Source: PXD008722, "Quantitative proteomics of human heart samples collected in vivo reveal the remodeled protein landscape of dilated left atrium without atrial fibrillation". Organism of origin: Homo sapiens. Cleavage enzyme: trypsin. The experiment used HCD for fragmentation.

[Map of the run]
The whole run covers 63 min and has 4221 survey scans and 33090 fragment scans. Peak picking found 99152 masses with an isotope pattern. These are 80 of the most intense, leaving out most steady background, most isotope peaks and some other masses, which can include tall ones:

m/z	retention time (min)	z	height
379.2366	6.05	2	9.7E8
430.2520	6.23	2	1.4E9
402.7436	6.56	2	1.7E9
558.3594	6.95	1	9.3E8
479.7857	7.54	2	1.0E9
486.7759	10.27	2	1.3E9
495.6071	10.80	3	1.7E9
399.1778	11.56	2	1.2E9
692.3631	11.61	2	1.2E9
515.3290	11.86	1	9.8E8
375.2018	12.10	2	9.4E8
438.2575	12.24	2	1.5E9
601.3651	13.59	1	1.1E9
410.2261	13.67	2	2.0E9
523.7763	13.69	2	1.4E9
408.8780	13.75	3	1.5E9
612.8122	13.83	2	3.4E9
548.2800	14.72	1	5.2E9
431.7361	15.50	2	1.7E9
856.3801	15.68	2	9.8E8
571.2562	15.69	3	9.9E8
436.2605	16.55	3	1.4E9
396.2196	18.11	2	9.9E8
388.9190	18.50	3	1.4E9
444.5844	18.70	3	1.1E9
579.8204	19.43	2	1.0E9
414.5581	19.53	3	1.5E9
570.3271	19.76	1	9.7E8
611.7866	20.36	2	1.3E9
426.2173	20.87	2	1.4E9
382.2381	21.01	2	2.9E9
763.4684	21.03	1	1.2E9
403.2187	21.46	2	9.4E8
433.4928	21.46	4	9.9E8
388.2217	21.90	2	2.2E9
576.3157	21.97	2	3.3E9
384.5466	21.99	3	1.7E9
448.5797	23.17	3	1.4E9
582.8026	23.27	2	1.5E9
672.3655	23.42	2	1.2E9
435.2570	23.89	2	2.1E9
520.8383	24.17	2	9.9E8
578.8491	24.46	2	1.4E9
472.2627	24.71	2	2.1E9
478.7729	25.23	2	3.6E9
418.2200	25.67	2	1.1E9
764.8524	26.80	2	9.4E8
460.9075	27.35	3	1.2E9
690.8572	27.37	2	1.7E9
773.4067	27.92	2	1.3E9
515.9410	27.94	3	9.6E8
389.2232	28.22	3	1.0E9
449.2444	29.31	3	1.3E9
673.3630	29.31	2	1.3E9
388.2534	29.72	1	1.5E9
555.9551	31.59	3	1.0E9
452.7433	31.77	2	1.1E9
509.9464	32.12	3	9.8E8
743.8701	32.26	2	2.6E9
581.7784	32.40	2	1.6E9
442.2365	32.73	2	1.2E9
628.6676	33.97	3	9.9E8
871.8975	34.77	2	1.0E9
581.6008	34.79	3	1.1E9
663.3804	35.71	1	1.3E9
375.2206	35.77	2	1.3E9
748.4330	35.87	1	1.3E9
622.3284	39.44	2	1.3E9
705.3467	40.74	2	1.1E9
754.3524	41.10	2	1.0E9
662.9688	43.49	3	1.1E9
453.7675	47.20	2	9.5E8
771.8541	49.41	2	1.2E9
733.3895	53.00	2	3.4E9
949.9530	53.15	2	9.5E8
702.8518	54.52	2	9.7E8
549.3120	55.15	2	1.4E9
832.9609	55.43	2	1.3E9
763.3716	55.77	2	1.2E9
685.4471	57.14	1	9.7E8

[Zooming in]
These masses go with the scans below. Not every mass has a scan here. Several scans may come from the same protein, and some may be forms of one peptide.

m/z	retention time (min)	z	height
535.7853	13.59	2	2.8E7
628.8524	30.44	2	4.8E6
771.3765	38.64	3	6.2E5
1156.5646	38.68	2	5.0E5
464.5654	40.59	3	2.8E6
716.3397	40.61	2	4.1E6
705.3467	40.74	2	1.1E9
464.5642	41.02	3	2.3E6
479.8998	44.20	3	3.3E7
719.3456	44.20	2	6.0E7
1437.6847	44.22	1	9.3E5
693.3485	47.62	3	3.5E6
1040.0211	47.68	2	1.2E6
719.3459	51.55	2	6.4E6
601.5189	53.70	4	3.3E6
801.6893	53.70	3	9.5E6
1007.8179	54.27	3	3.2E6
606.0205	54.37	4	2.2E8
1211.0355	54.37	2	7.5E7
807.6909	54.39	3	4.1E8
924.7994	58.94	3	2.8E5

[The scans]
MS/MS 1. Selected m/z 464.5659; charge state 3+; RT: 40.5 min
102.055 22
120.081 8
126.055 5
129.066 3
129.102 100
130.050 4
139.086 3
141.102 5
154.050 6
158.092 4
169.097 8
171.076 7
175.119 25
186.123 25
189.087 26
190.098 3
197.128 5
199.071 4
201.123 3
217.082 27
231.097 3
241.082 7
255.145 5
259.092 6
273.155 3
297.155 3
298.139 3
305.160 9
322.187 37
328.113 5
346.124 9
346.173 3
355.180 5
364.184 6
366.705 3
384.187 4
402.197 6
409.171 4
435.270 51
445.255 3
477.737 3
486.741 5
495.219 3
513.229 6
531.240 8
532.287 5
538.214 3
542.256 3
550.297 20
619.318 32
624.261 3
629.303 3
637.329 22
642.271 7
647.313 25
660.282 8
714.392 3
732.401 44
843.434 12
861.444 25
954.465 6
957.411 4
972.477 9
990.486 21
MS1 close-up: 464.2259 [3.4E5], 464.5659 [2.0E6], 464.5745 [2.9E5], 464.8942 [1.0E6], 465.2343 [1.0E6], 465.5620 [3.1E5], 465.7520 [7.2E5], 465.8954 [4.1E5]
Ions assigned:
ion	m/z
immonium E	102.055
immonium F	120.081
y1-NH3	158.092
b2-NH3	169.097
y1	175.119
b2	186.123
int. SE-CO	189.087
int. SE-H2O	199.071
int. SE	217.082
int. EE-CO	231.097
int. EE-H2O	241.082
b3-H2O	255.145
int. EE	259.092
b3	273.155
int. LS(-18.01)D	298.139
y2-NH3	305.160
y2	322.187
int. SEE-H2O	328.113
int. SEE	346.124
y6 2+	366.705
b4-H2O	384.187
b4	402.197
y3	435.270
y8-H2O 2+	486.741
b5-H2O	513.229
b5	531.240
y4-H2O	532.287
y4	550.297
y5	619.318
b6-H2O	642.271
b6	660.282
y6-H2O	714.392
y6	732.401
y7-H2O	843.434
y7	861.444
b9	957.411
y8-H2O	972.477
y8	990.486
Leading candidate: GKSEEELS(-18.01)DLFR (confidence 50%); else GKSEEELSD(-18.01)LFR (confidence 30%)
Protein: Troponin C, slow skeletal and cardiac muscles (TNNC1, P63316)

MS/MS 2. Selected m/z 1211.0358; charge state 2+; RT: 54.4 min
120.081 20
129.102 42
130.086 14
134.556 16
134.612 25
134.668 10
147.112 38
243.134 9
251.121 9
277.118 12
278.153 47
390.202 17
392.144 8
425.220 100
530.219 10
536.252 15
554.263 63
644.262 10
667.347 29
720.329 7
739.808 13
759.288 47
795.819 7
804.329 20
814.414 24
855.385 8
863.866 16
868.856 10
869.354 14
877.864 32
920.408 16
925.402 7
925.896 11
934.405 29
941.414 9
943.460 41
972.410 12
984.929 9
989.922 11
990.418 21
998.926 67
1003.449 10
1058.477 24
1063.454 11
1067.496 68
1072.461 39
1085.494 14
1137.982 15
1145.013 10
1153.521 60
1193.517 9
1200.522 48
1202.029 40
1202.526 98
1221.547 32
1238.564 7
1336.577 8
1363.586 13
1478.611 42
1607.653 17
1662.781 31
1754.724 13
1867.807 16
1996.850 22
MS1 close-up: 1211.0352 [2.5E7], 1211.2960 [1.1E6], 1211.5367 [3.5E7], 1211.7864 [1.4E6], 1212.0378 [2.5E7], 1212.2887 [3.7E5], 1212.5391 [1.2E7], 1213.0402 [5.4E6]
Ions assigned:
ion	m/z
immonium F	120.081
y1-H2O	129.102
y1-NH3	130.086
y1	147.112
int. LE	243.134
int. EF	277.118
y2	278.153
int. EFL	390.202
int. DEF	392.144
y3	425.220
b5	530.219
y4-H2O	536.252
y4	554.263
b6	644.262
y5	667.347
b13 2+	739.808
b7	759.288
b14-NH3 2+	795.819
b14 2+	804.329
y6	814.414
b15-H2O 2+	868.856
b15-NH3 2+	869.354
b15 2+	877.864
b16-H2O 2+	925.402
b16-NH3 2+	925.896
b16 2+	934.405
y7	943.460
b9	972.410
b17-H2O 2+	989.922
b17-NH3 2+	990.418
b17 2+	998.926
y16 2+	1003.449
y8	1058.477
b18-H2O 2+	1063.454
y17 2+	1067.496
b18 2+	1072.461
b10	1085.494
b19 2+	1137.982
y19-NH3 2+	1145.013
y19 2+	1153.521
b11	1200.522
prec-H2O 2+	1202.029
prec-NH3 2+	1202.526
y9	1221.547
y10	1336.577
b12	1363.586
b13	1478.611
b14	1607.653
y13	1662.781
b15	1754.724
b16	1867.807
b17	1996.850
Leading candidate: DGDKNNDGRIDYDEFLEFMK (confidence 99%)
Protein: Troponin C, slow skeletal and cardiac muscles (TNNC1, P63316)

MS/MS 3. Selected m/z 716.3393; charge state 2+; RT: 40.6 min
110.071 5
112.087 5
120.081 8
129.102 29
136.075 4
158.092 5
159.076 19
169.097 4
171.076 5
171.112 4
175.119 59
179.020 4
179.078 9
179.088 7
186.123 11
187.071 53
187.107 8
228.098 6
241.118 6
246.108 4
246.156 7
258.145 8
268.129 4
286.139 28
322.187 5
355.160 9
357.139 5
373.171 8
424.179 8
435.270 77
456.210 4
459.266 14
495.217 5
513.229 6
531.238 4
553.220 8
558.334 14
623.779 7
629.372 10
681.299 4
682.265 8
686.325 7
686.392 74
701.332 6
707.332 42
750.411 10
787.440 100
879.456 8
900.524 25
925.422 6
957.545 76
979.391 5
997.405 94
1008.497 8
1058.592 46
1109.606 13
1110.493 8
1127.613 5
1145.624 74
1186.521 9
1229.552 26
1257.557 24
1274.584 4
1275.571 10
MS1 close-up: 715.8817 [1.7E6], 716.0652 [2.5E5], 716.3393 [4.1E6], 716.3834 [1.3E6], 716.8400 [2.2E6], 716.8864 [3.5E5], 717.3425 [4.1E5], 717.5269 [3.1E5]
Ions assigned:
ion	m/z
immonium R-NH3	112.087
immonium F	120.081
y1-NH3	158.092
b2-NH3	169.097
y1	175.119
b2	186.123
y2	322.187
b4	424.179
y3	435.270
b5	553.220
y10 2+	623.779
b6	682.265
prec-H2O 2+	707.332
y6	750.411
y7	879.456
b9-H2O	979.391
b9	997.405
y8	1008.497
b10	1110.493
b11	1257.557
Leading candidate: GKSEEELSDLFR, carrying a sodium ion in place of a proton (+21.982 Da) at an undetermined site (confidence 90%)
Protein: Troponin C, slow skeletal and cardiac muscles (TNNC1, P63316)

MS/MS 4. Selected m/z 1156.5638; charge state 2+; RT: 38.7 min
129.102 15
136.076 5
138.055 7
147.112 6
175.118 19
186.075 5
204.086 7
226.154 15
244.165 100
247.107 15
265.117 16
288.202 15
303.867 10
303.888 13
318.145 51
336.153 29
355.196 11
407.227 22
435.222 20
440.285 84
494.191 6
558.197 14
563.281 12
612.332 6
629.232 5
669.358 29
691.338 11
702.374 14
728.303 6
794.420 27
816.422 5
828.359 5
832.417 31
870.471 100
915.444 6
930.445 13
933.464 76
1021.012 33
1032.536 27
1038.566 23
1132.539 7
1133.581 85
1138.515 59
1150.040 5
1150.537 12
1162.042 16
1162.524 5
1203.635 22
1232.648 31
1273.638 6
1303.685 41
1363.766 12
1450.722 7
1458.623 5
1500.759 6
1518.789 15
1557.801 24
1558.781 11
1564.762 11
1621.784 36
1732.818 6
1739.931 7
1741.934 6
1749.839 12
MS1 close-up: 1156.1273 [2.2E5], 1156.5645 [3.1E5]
Ions assigned:
ion	m/z
y1-H2O	129.102
immonium Y	136.076
y1	147.112
y2-H2O	226.154
y2	244.165
b2-H2O	247.107
b2	265.117
b3-H2O	318.145
b3	336.153
a4	407.227
b4	435.222
y4	440.285
b5	563.281
y6	612.332
y7	669.358
b6	691.338
y8	832.417
y18-H2O 2+	930.445
y9	933.464
y10	1032.536
y11	1133.581
b11-NH3	1162.524
y12	1232.648
y13	1303.685
y14	1450.722
y15-CH4SO	1500.759
y15	1564.762
y16	1621.784
y17-NH3	1732.818
y17	1749.839
Leading candidate: YTAVQQGNM(+15.99)AVTVTYGGDPVPK (confidence 99%)
Protein: Filamin-C (FLNC, Q14315)

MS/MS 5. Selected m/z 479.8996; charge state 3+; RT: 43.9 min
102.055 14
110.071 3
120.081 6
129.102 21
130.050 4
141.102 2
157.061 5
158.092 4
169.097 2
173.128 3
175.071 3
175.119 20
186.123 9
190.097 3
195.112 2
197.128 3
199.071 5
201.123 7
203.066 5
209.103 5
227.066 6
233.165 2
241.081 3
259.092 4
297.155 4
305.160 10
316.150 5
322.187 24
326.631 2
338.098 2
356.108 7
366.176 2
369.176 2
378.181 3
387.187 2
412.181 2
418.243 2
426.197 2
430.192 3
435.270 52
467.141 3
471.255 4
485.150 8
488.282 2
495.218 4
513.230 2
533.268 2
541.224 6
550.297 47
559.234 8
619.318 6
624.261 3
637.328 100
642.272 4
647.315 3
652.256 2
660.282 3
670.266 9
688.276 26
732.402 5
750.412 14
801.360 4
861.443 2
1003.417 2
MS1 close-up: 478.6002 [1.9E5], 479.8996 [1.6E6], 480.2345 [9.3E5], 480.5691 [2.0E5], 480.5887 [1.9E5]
Relative to scan 3, this peptide measures about 6.01 Da heavier. The peaks in common include that scan's b2, y1, y2, y3 and y6. Shifted by that mass: that scan's b4 to 430.192, b5 to 559.234, b6 to 688.276, b9 to 1003.417.
Ions assigned:
ion	m/z
immonium E	102.055
immonium F	120.081
y1-NH3	158.092
b2-NH3	169.097
int. LS-CO	173.128
int. SD-CO	175.071
y1	175.119
b2	186.123
int. LS	201.123
int. SD	203.066
int. EE-H2O	241.081
int. EE	259.092
y2-NH3	305.160
int. LSD	316.150
y2	322.187
b4-H2O	412.181
y3-NH3	418.243
b4	430.192
y3	435.270
y4-NH3	533.268
b5-H2O	541.224
y4	550.297
b5	559.234
y5-H2O	619.318
y5	637.328
a6	660.282
b6-H2O	670.266
b6	688.276
y6-H2O	732.402
y6	750.412
b7	801.360
y7-H2O	861.443
b9	1003.417
Leading candidate: GKS(+27.99)EEELSDLFR (confidence 85%)
Protein: Troponin C, slow skeletal and cardiac muscles (TNNC1, P63316)

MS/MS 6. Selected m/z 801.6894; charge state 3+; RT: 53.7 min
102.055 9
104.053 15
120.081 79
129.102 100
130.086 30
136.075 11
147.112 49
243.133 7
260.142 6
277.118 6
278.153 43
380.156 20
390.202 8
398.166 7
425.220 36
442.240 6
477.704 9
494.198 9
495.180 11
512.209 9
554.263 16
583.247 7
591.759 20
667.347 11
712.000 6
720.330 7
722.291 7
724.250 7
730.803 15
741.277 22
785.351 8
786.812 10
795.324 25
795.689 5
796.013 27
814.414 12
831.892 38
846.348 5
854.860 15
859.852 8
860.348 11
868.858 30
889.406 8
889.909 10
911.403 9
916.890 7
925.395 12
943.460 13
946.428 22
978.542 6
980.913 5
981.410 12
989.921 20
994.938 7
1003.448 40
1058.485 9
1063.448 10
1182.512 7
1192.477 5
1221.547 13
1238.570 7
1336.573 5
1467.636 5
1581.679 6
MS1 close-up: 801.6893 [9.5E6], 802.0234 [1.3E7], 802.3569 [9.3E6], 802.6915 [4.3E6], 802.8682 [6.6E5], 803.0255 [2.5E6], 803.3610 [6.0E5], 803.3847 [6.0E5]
Ions assigned:
ion	m/z
immonium E	102.055
immonium M	104.053
immonium F	120.081
y1-H2O	129.102
y1-NH3	130.086
immonium Y	136.075
y1	147.112
int. LE	243.133
y2-H2O	260.142
int. EF	277.118
y2	278.153
b4-H2O	380.156
int. EFL	390.202
b4	398.166
y3	425.220
int. DGRI	442.240
b9 2+	477.704
b5-H2O	494.198
b5-NH3	495.180
b5	512.209
y4	554.263
b11-NH3 2+	583.247
b11 2+	591.759
y5	667.347
y17 3+	712.000
b13-NH3 2+	722.291
b7-NH3	724.250
b13 2+	730.803
b7	741.277
b14-NH3 2+	786.812
b14 2+	795.324
prec-H2O 3+	795.689
prec-NH3 3+	796.013
y6	814.414
y13 2+	831.892
b15-H2O 2+	859.852
b15-NH3 2+	860.348
b15 2+	868.858
y14 2+	889.406
y14 2+ M+1	889.909
b16-NH3 2+	916.890
b16 2+	925.395
y7	943.460
y15 2+	946.428
b17-H2O 2+	980.913
b17-NH3 2+	981.410
b17 2+	989.921
y16-NH3 2+	994.938
y16 2+	1003.448
y8	1058.485
b18 2+	1063.448
b11	1182.512
y9	1221.547
y10	1336.573
Leading candidate: D(-18.01)GDKNNDGRIDYDEFLEFMK (confidence 45%); else DGD(-18.01)KNNDGRIDYDEFLEFMK (confidence 45%)
Protein: Troponin C, slow skeletal and cardiac muscles (TNNC1, P63316)

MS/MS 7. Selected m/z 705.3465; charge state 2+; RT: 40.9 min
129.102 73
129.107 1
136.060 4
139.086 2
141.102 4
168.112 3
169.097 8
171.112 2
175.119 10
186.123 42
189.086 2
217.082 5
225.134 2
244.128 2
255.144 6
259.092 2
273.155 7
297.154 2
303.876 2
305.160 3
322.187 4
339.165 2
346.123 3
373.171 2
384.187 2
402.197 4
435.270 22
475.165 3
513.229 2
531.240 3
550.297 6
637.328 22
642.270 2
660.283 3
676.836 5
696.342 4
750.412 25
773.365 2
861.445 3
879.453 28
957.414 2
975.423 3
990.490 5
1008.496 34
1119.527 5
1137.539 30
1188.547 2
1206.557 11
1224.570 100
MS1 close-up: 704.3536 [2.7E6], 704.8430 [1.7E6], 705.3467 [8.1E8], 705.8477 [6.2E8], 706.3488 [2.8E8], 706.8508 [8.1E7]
Compared with scan 3, this peptide measures about 21.99 Da lighter. Shared peaks include scan 3's b2, y1, y2, y3, y6, y7 and y8. Shifted by that mass: scan 3's b4 to 402.197, b5 to 531.240, b6 to 660.283, b9 to 975.423.
Ions assigned:
ion	m/z
b2-H2O	168.112
b2-NH3	169.097
y1	175.119
b2	186.123
int. SE-CO	189.086
int. SE	217.082
b3-H2O	255.144
int. EE	259.092
b3	273.155
y2-NH3	305.160
y2	322.187
int. SEE	346.123
b4-H2O	384.187
b4	402.197
y3	435.270
int. SEEE	475.165
b5-H2O	513.229
b5	531.240
y4	550.297
y5	637.328
b6-H2O	642.270
b6	660.283
y11 2+	676.836
prec-H2O 2+	696.342
y6	750.412
b7	773.365
y7-H2O	861.445
y7	879.453
b9-H2O	957.414
b9	975.423
y8-H2O	990.490
y8	1008.496
y9-H2O	1119.527
y9	1137.539
y10-H2O	1206.557
y10	1224.570
Leading candidate: GKSEEELSDLFR (confidence 99%)
Protein: Troponin C, slow skeletal and cardiac muscles (TNNC1, P63316)

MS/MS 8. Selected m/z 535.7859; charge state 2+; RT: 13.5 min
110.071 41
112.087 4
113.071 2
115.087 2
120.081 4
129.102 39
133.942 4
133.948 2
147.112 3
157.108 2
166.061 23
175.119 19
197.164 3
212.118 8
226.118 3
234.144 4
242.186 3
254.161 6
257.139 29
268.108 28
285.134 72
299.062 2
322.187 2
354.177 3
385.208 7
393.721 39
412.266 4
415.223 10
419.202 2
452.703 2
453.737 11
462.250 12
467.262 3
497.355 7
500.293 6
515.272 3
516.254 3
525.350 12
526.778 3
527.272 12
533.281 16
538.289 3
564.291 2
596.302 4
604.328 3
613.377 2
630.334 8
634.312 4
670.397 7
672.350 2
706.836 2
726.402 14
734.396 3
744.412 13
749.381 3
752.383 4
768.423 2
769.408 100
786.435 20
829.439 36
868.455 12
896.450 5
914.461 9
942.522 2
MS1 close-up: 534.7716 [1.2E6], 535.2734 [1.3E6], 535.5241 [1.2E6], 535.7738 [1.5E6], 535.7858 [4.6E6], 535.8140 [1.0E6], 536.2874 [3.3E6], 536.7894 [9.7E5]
Ions assigned:
ion	m/z
immonium H	110.071
immonium R-NH3	112.087
immonium F	120.081
y1-H2O	157.108
y1	175.119
int. PR	254.161
a2	257.139
b2	285.134
y2	322.187
y6-NH3 2+	385.208
y6 2+	393.721
y3-NH3	419.202
y7-NH3 2+	453.737
y7 2+	462.250
y4-H2O	515.272
y4-NH3	516.254
prec-H2O 2+	526.778
prec-NH3 2+	527.272
y4	533.281
b4	538.289
y5-NH3	672.350
b6	749.381
y6-NH3	769.408
y6	786.435
a7	868.455
b7	896.450
Leading candidate: FHPRPNFR (confidence 98%)
Protein: Filamin-C (FLNC, Q14315)

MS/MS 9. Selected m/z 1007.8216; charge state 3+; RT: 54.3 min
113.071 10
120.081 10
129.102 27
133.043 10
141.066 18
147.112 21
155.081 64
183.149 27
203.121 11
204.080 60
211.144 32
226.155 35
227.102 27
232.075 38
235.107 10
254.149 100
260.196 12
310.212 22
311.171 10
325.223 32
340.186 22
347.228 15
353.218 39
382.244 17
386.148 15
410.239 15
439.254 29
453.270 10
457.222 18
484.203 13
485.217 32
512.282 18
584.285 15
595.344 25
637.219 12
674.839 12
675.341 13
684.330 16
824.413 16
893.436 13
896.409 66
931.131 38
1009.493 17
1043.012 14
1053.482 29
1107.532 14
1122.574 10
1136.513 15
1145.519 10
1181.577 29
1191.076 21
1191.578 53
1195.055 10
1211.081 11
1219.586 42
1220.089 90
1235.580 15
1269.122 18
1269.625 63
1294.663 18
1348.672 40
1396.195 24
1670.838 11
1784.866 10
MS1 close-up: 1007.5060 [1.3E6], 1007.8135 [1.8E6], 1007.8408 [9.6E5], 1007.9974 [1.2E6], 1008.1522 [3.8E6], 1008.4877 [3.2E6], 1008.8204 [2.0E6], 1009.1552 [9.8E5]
Ions assigned:
ion	m/z
immonium F	120.081
y1-H2O	129.102
a1	133.043
y1	147.112
a2	204.080
b2	232.075
int. PGV	254.149
y3	347.228
int. PGVV	353.218
b4	386.148
int. PGVVG	410.239
a5	457.222
int. PAEAD	484.203
b5	485.217
b6	584.285
y5	595.344
y7	824.413
y9	1053.482
y10	1181.577
y21 2+	1191.076
y21 2+ M+1	1191.578
y22-NH3 2+	1211.081
y22 2+	1219.586
y22 2+ M+1	1220.089
y23 2+	1269.122
y11	1294.663
y15	1784.866
Leading candidate: C(+57.02)APGVVGPAEADIDFDIIKNDNDTFTVK (confidence 99%)
Protein: Filamin-C (FLNC, Q14315)
Likely also present: YASIC(+57.02)QQNGIVPIVEPEILPDGDHDLK [z=3] - b2 235.107, y2 260.196, y4 512.282, y6 684.330, y8 896.409, y9 1009.493, y10 1122.574, y12 1348.672

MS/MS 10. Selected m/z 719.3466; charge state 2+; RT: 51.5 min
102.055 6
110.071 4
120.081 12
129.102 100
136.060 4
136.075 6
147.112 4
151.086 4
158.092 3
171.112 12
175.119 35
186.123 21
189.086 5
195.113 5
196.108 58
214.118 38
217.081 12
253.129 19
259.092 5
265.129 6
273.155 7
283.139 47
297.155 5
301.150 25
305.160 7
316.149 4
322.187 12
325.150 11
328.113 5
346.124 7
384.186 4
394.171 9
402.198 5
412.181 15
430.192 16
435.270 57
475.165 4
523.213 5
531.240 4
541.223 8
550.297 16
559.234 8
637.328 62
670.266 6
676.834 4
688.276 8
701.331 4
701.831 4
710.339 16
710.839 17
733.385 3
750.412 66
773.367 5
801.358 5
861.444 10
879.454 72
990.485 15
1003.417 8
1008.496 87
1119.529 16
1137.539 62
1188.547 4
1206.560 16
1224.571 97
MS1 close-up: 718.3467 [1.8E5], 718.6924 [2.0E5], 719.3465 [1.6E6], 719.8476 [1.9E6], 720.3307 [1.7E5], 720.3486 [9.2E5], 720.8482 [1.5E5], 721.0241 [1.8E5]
The same neutral mass as scan 5, at another charge, but 8 min later. A modification may sit on another residue here, which would move the fragments between the two sites. Recurring here: scan 5's b7, b9, y1, y2, y3, y4, y5 and y6.
Ions assigned:
ion	m/z
immonium E	102.055
immonium F	120.081
y1-NH3	158.092
y1	175.119
a2	186.123
int. SE-CO	189.086
b2-H2O	196.108
b2	214.118
int. SE	217.081
int. EE	259.092
a3	273.155
b3-H2O	283.139
b3	301.150
y2-NH3	305.160
int. LSD	316.149
y2	322.187
int. SEE-H2O	328.113
int. SEE	346.124
a4	402.198
b4-H2O	412.181
b4	430.192
y3	435.270
int. SEEE	475.165
a5	531.240
b5-H2O	541.223
y4	550.297
b5	559.234
y5	637.328
b6-H2O	670.266
y11 2+	676.834
b6	688.276
prec-H2O 2+	710.339
prec-H2O 2+ M+1	710.839
y6-NH3	733.385
y6	750.412
a7	773.367
b7	801.358
y7-H2O	861.444
y7	879.454
y8-H2O	990.485
b9	1003.417
y8	1008.496
y9-H2O	1119.529
y9	1137.539
y10-H2O	1206.560
y10	1224.571
Leading candidate: (+27.99)-GKSEEELSDLFR (confidence 85%)
Protein: Troponin C, slow skeletal and cardiac muscles (TNNC1, P63316)

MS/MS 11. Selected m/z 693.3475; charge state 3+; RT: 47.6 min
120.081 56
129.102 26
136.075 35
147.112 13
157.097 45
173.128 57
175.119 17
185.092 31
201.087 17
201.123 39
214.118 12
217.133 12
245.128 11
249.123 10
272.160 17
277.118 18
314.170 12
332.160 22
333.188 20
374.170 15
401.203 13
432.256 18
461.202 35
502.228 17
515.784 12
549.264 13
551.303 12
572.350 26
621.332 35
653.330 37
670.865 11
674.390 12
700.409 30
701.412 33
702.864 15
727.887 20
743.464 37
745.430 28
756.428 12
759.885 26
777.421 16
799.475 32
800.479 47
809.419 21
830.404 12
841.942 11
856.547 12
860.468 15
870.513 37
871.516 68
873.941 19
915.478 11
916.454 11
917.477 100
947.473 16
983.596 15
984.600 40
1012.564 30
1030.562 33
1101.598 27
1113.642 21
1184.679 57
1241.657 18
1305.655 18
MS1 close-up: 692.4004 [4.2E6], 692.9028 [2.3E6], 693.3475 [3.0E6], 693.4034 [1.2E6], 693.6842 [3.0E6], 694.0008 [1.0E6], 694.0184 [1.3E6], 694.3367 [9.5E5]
Ions assigned:
ion	m/z
immonium F	120.081
a2	157.097
y1	175.119
b2	185.092
int. VN	214.118
int. PF-CO	217.133
int. PF	245.128
int. FE-CO	249.123
int. FE	277.118
b3	332.160
y3	333.188
int. PFE	374.170
y4	432.256
b4	461.202
y10 2+	515.784
y11 2+	551.303
y13-CH4SO 2+	621.332
y13 2+	653.330
y14-CH4SO 2+	670.865
y6	674.390
y14 2+	702.864
y15-CH4SO 2+	727.887
y7	745.430
y15 2+	759.885
y16-CH4SO 2+	777.421
y16 2+	809.419
b8	830.404
y17-CH4SO 2+	841.942
y17 2+	873.941
y18-CH4SO 2+	915.478
y9	917.477
y18 2+	947.473
y10	1030.562
y11	1101.598
y13-CH4SO	1241.657
y13	1305.655
Leading candidate: SPFEVNVGM(+15.99)ALGDANKVSAR (confidence 99%)
Protein: Filamin-C (FLNC, Q14315)
Likely also present: TVAELAVQGNLLR [z=2] - b2 201.123, b3 272.160, b4 401.203, y5 572.350, y6 700.409, y7 799.475, y8 870.513, y9 983.596

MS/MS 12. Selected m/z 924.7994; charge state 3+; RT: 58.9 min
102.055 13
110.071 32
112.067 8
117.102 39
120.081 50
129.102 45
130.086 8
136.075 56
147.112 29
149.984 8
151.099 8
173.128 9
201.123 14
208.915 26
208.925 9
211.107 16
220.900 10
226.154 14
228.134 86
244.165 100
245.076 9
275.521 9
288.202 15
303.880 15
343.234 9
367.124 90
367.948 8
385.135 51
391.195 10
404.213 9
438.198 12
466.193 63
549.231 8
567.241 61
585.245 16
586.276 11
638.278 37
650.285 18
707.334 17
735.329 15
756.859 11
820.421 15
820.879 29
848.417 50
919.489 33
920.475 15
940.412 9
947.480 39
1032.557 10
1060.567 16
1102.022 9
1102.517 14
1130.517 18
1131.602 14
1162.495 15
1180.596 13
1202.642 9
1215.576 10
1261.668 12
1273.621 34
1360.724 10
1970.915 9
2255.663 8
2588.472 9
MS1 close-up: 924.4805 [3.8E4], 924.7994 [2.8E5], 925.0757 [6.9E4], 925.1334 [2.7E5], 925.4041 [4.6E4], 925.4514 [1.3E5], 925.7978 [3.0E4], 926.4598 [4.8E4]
Ions assigned:
ion	m/z
immonium E	102.055
immonium H	110.071
y1-H2O	129.102
y1-NH3	130.086
immonium Y	136.075
y1	147.112
b2-NH3	211.107
y2-H2O	226.154
b2	228.134
y2	244.165
y3	343.234
b3	391.195
b11 2+	650.285
b14 2+	820.879
y8	920.475
b19 2+	1130.517
b10	1162.495
b21 2+	1215.576
y11	1261.668
y12	1360.724
Leading candidate: VQYTAYEEGVHLVEVLYDEVAVPK plus a sodium ion in place of a proton (+21.982 Da), site not determined (confidence 90%)
Protein: Filamin-C (FLNC, Q14315)

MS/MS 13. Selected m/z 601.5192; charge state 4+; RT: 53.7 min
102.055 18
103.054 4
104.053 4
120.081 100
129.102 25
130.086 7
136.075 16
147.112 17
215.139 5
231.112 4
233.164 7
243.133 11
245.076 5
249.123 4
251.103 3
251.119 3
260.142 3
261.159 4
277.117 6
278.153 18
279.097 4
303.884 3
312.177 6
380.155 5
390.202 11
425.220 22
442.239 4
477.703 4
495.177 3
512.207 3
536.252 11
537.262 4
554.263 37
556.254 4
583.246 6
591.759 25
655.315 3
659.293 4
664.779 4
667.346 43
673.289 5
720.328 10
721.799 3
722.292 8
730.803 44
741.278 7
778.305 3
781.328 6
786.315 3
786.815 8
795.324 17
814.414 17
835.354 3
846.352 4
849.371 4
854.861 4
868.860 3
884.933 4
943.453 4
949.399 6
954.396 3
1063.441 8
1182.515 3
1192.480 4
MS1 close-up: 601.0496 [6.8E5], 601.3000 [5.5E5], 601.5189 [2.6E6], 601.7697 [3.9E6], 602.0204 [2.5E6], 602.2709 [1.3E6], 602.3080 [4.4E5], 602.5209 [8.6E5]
Ions assigned:
ion	m/z
immonium E	102.055
immonium M	104.053
immonium F	120.081
y1-H2O	129.102
y1-NH3	130.086
immonium Y	136.075
y1	147.112
int. LE-CO	215.139
int. FL-CO	233.164
int. LE	243.133
int. DE	245.076
int. EF-CO	249.123
int. DY-CO	251.103
y2-H2O	260.142
int. FL	261.159
int. EF	277.117
y2	278.153
int. DY	279.097
b4-H2O	380.155
int. EFL	390.202
y3	425.220
int. DGRI	442.239
b9 2+	477.703
b5-NH3	495.177
b5	512.207
y4-H2O	536.252
y4	554.263
b11-NH3 2+	583.246
b11 2+	591.759
b12-NH3 2+	664.779
y5	667.346
b12 2+	673.289
b13-H2O 2+	721.799
b13-NH3 2+	722.292
b13 2+	730.803
b7	741.278
b14-H2O 2+	786.315
b14-NH3 2+	786.815
b14 2+	795.324
y6	814.414
b15 2+	868.860
y7	943.453
b9	954.396
b11	1182.515
Leading candidate: D(-18.01)GDKNNDGRIDYDEFLEFMK (confidence 40%); else DGD(-18.01)KNNDGRIDYDEFLEFMK (confidence 40%); else DGDKNND(-18.01)GRIDYDEFLEFMK (confidence 5%)
Protein: Troponin C, slow skeletal and cardiac muscles (TNNC1, P63316)

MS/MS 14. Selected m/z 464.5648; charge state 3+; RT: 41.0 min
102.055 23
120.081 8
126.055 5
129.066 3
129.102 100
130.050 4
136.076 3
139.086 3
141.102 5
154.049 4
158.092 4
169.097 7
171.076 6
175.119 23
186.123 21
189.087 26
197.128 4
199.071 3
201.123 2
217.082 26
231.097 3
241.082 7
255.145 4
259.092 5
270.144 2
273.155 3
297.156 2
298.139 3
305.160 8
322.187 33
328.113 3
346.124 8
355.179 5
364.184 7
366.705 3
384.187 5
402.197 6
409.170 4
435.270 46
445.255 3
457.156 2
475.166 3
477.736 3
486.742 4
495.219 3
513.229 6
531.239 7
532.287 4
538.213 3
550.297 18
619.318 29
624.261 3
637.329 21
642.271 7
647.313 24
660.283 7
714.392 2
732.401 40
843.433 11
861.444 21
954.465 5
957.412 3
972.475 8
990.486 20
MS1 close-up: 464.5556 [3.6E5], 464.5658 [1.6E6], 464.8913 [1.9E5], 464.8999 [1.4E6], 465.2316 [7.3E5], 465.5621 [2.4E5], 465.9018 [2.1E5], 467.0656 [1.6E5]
Ions assigned:
ion	m/z
immonium E	102.055
immonium F	120.081
y1-NH3	158.092
b2-NH3	169.097
y1	175.119
b2	186.123
int. SE-CO	189.087
int. SE-H2O	199.071
int. SE	217.082
int. EE-CO	231.097
int. EE-H2O	241.082
b3-H2O	255.145
int. EE	259.092
b3	273.155
int. LS(-18.01)D	298.139
y2-NH3	305.160
y2	322.187
int. SEE-H2O	328.113
int. SEE	346.124
y6 2+	366.705
b4-H2O	384.187
b4	402.197
y3	435.270
int. SEEE	475.166
y8-H2O 2+	486.742
b5-H2O	513.229
b5	531.239
y4-H2O	532.287
y4	550.297
y5	619.318
b6-H2O	642.271
b6	660.283
y6-H2O	714.392
y6	732.401
y7-H2O	843.433
y7	861.444
b9	957.412
y8-H2O	972.475
y8	990.486
Leading candidate: GKSEEELS(-18.01)DLFR (confidence 45%); else GKSEEELSD(-18.01)LFR (confidence 35%)
Protein: Troponin C, slow skeletal and cardiac muscles (TNNC1, P63316)

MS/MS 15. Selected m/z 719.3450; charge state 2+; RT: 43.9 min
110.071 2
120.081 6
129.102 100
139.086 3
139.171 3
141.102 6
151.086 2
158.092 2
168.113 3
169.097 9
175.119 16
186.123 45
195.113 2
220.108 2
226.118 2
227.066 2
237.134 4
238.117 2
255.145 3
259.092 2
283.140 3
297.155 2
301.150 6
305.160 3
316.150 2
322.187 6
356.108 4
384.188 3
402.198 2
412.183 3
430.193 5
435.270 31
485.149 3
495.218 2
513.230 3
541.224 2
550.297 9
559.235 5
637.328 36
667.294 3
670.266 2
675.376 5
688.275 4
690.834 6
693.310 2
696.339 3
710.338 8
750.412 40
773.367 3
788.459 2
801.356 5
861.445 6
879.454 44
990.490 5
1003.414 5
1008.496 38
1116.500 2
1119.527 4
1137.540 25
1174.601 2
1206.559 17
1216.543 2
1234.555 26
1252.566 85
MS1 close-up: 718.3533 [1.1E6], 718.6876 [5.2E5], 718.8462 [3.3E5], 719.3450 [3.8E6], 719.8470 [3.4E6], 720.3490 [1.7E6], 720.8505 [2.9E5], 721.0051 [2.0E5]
The same neutral mass as scan 5, at another charge and at about the same time. Recurring here: that scan's b7, b9, y1, y2, y3, y4, y5 and y6.
Ions assigned:
ion	m/z
immonium F	120.081
y1-NH3	158.092
b2-H2O	168.113
b2-NH3	169.097
y1	175.119
b2	186.123
int. EE	259.092
b3-H2O	283.140
b3	301.150
y2-NH3	305.160
int. LSD	316.150
y2	322.187
a4	402.198
b4-H2O	412.183
b4	430.193
y3	435.270
b5-H2O	541.224
y4	550.297
b5	559.235
y5	637.328
b6-H2O	670.266
b6	688.275
y11 2+	690.834
prec-H2O 2+	710.338
y6	750.412
a7	773.367
b7	801.356
y7-H2O	861.445
y7	879.454
y8-H2O	990.490
b9	1003.414
y8	1008.496
b10	1116.500
y9-H2O	1119.527
y9	1137.540
y10-H2O	1234.555
y10	1252.566
Leading candidate: GKS(+27.99)EEELSDLFR (confidence 90%)
Protein: Troponin C, slow skeletal and cardiac muscles (TNNC1, P63316)

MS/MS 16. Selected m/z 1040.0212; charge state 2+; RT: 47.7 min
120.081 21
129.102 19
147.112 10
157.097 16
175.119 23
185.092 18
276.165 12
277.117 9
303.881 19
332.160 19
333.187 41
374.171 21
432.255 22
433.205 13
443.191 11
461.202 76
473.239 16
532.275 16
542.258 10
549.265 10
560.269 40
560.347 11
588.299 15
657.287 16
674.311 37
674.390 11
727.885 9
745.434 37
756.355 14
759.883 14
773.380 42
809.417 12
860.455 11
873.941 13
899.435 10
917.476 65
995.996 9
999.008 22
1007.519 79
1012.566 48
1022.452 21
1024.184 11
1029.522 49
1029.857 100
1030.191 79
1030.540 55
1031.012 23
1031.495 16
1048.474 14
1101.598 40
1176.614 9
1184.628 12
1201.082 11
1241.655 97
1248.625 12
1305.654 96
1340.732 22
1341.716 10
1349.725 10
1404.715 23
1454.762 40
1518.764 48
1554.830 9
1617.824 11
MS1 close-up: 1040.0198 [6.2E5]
Ions assigned:
ion	m/z
immonium F	120.081
a2	157.097
y1	175.119
b2	185.092
int. FE	277.117
b3	332.160
y3	333.187
int. PFE	374.171
y4	432.255
a4	433.205
b4-H2O	443.191
b4	461.202
int. PFEV	473.239
a5	532.275
b5-H2O	542.258
b5	560.269
y5	560.347
b6-NH3	657.287
b6	674.311
y6	674.390
y15-CH4SO 2+	727.885
y7	745.434
b7-NH3	756.355
y15 2+	759.883
b7	773.380
y16 2+	809.417
y8	860.455
y17 2+	873.941
y9	917.476
y19 2+	995.996
prec-CH4SO 2+	1007.519
prec-NH3 2+	1031.012
b10	1048.474
y11	1101.598
y12-CH4SO	1184.628
y13-CH4SO	1241.655
y12	1248.625
y13	1305.654
y14-CH4SO	1340.732
y14	1404.715
y15-CH4SO	1454.762
y15	1518.764
y16	1617.824
Leading candidate: SPFEVNVGM(+15.99)ALGDANKVSAR at M+1 (confidence 99%)
Protein: Filamin-C (FLNC, Q14315)

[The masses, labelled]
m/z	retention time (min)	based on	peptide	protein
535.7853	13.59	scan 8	FHPRPNFR	FLNC
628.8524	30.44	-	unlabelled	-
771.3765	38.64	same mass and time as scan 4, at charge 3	YTAVQQGNM(+15.99)AVTVTYGGDPVPK	FLNC
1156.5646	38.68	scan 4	YTAVQQGNM(+15.99)AVTVTYGGDPVPK	FLNC
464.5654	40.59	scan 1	GKSEEELS(-18.01)DLFR (site uncertain)	TNNC1
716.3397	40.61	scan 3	GKSEEELSDLFR with a sodium ion in place of a proton (+21.982 Da); the site is not settled	TNNC1
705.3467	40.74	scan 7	GKSEEELSDLFR	TNNC1
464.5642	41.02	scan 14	GKSEEELS(-18.01)DLFR (site uncertain)	TNNC1
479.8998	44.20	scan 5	GKS(+27.99)EEELSDLFR	TNNC1
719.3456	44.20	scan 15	GKS(+27.99)EEELSDLFR	TNNC1
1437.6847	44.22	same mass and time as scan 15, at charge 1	GKS(+27.99)EEELSDLFR	TNNC1
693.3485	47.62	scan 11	SPFEVNVGM(+15.99)ALGDANKVSAR	FLNC
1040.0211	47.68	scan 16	SPFEVNVGM(+15.99)ALGDANKVSAR at M+1	FLNC
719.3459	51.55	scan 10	(+27.99)-GKSEEELSDLFR	TNNC1
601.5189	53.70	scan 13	D(-18.01)GDKNNDGRIDYDEFLEFMK (site uncertain)	TNNC1
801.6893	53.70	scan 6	D(-18.01)GDKNNDGRIDYDEFLEFMK (site uncertain)	TNNC1
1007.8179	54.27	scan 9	C(+57.02)APGVVGPAEADIDFDIIKNDNDTFTVK	FLNC
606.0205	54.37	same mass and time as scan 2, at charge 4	DGDKNNDGRIDYDEFLEFMK	TNNC1
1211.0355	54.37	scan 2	DGDKNNDGRIDYDEFLEFMK	TNNC1
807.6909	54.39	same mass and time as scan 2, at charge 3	DGDKNNDGRIDYDEFLEFMK	TNNC1
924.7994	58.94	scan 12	VQYTAYEEGVHLVEVLYDEVAVPK plus a sodium ion in place of a proton (+21.982 Da), site not determined	FLNC

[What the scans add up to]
- Scans 1, 2, 3, 5, 6, 7, 10, 13, 14 and 15: 2 peptides of Troponin C, slow skeletal and cardiac muscles (TNNC1, P63316). These scans cover residues 91-102 and 139-158 of its 161 residues.
- Scans 4, 8, 9, 11, 12 and 16: 5 peptides of Filamin-C (FLNC, Q14315). These scans cover residues 86-93, 362-381, 805-832, 932-953 and 1314-1337 of its 2725 residues.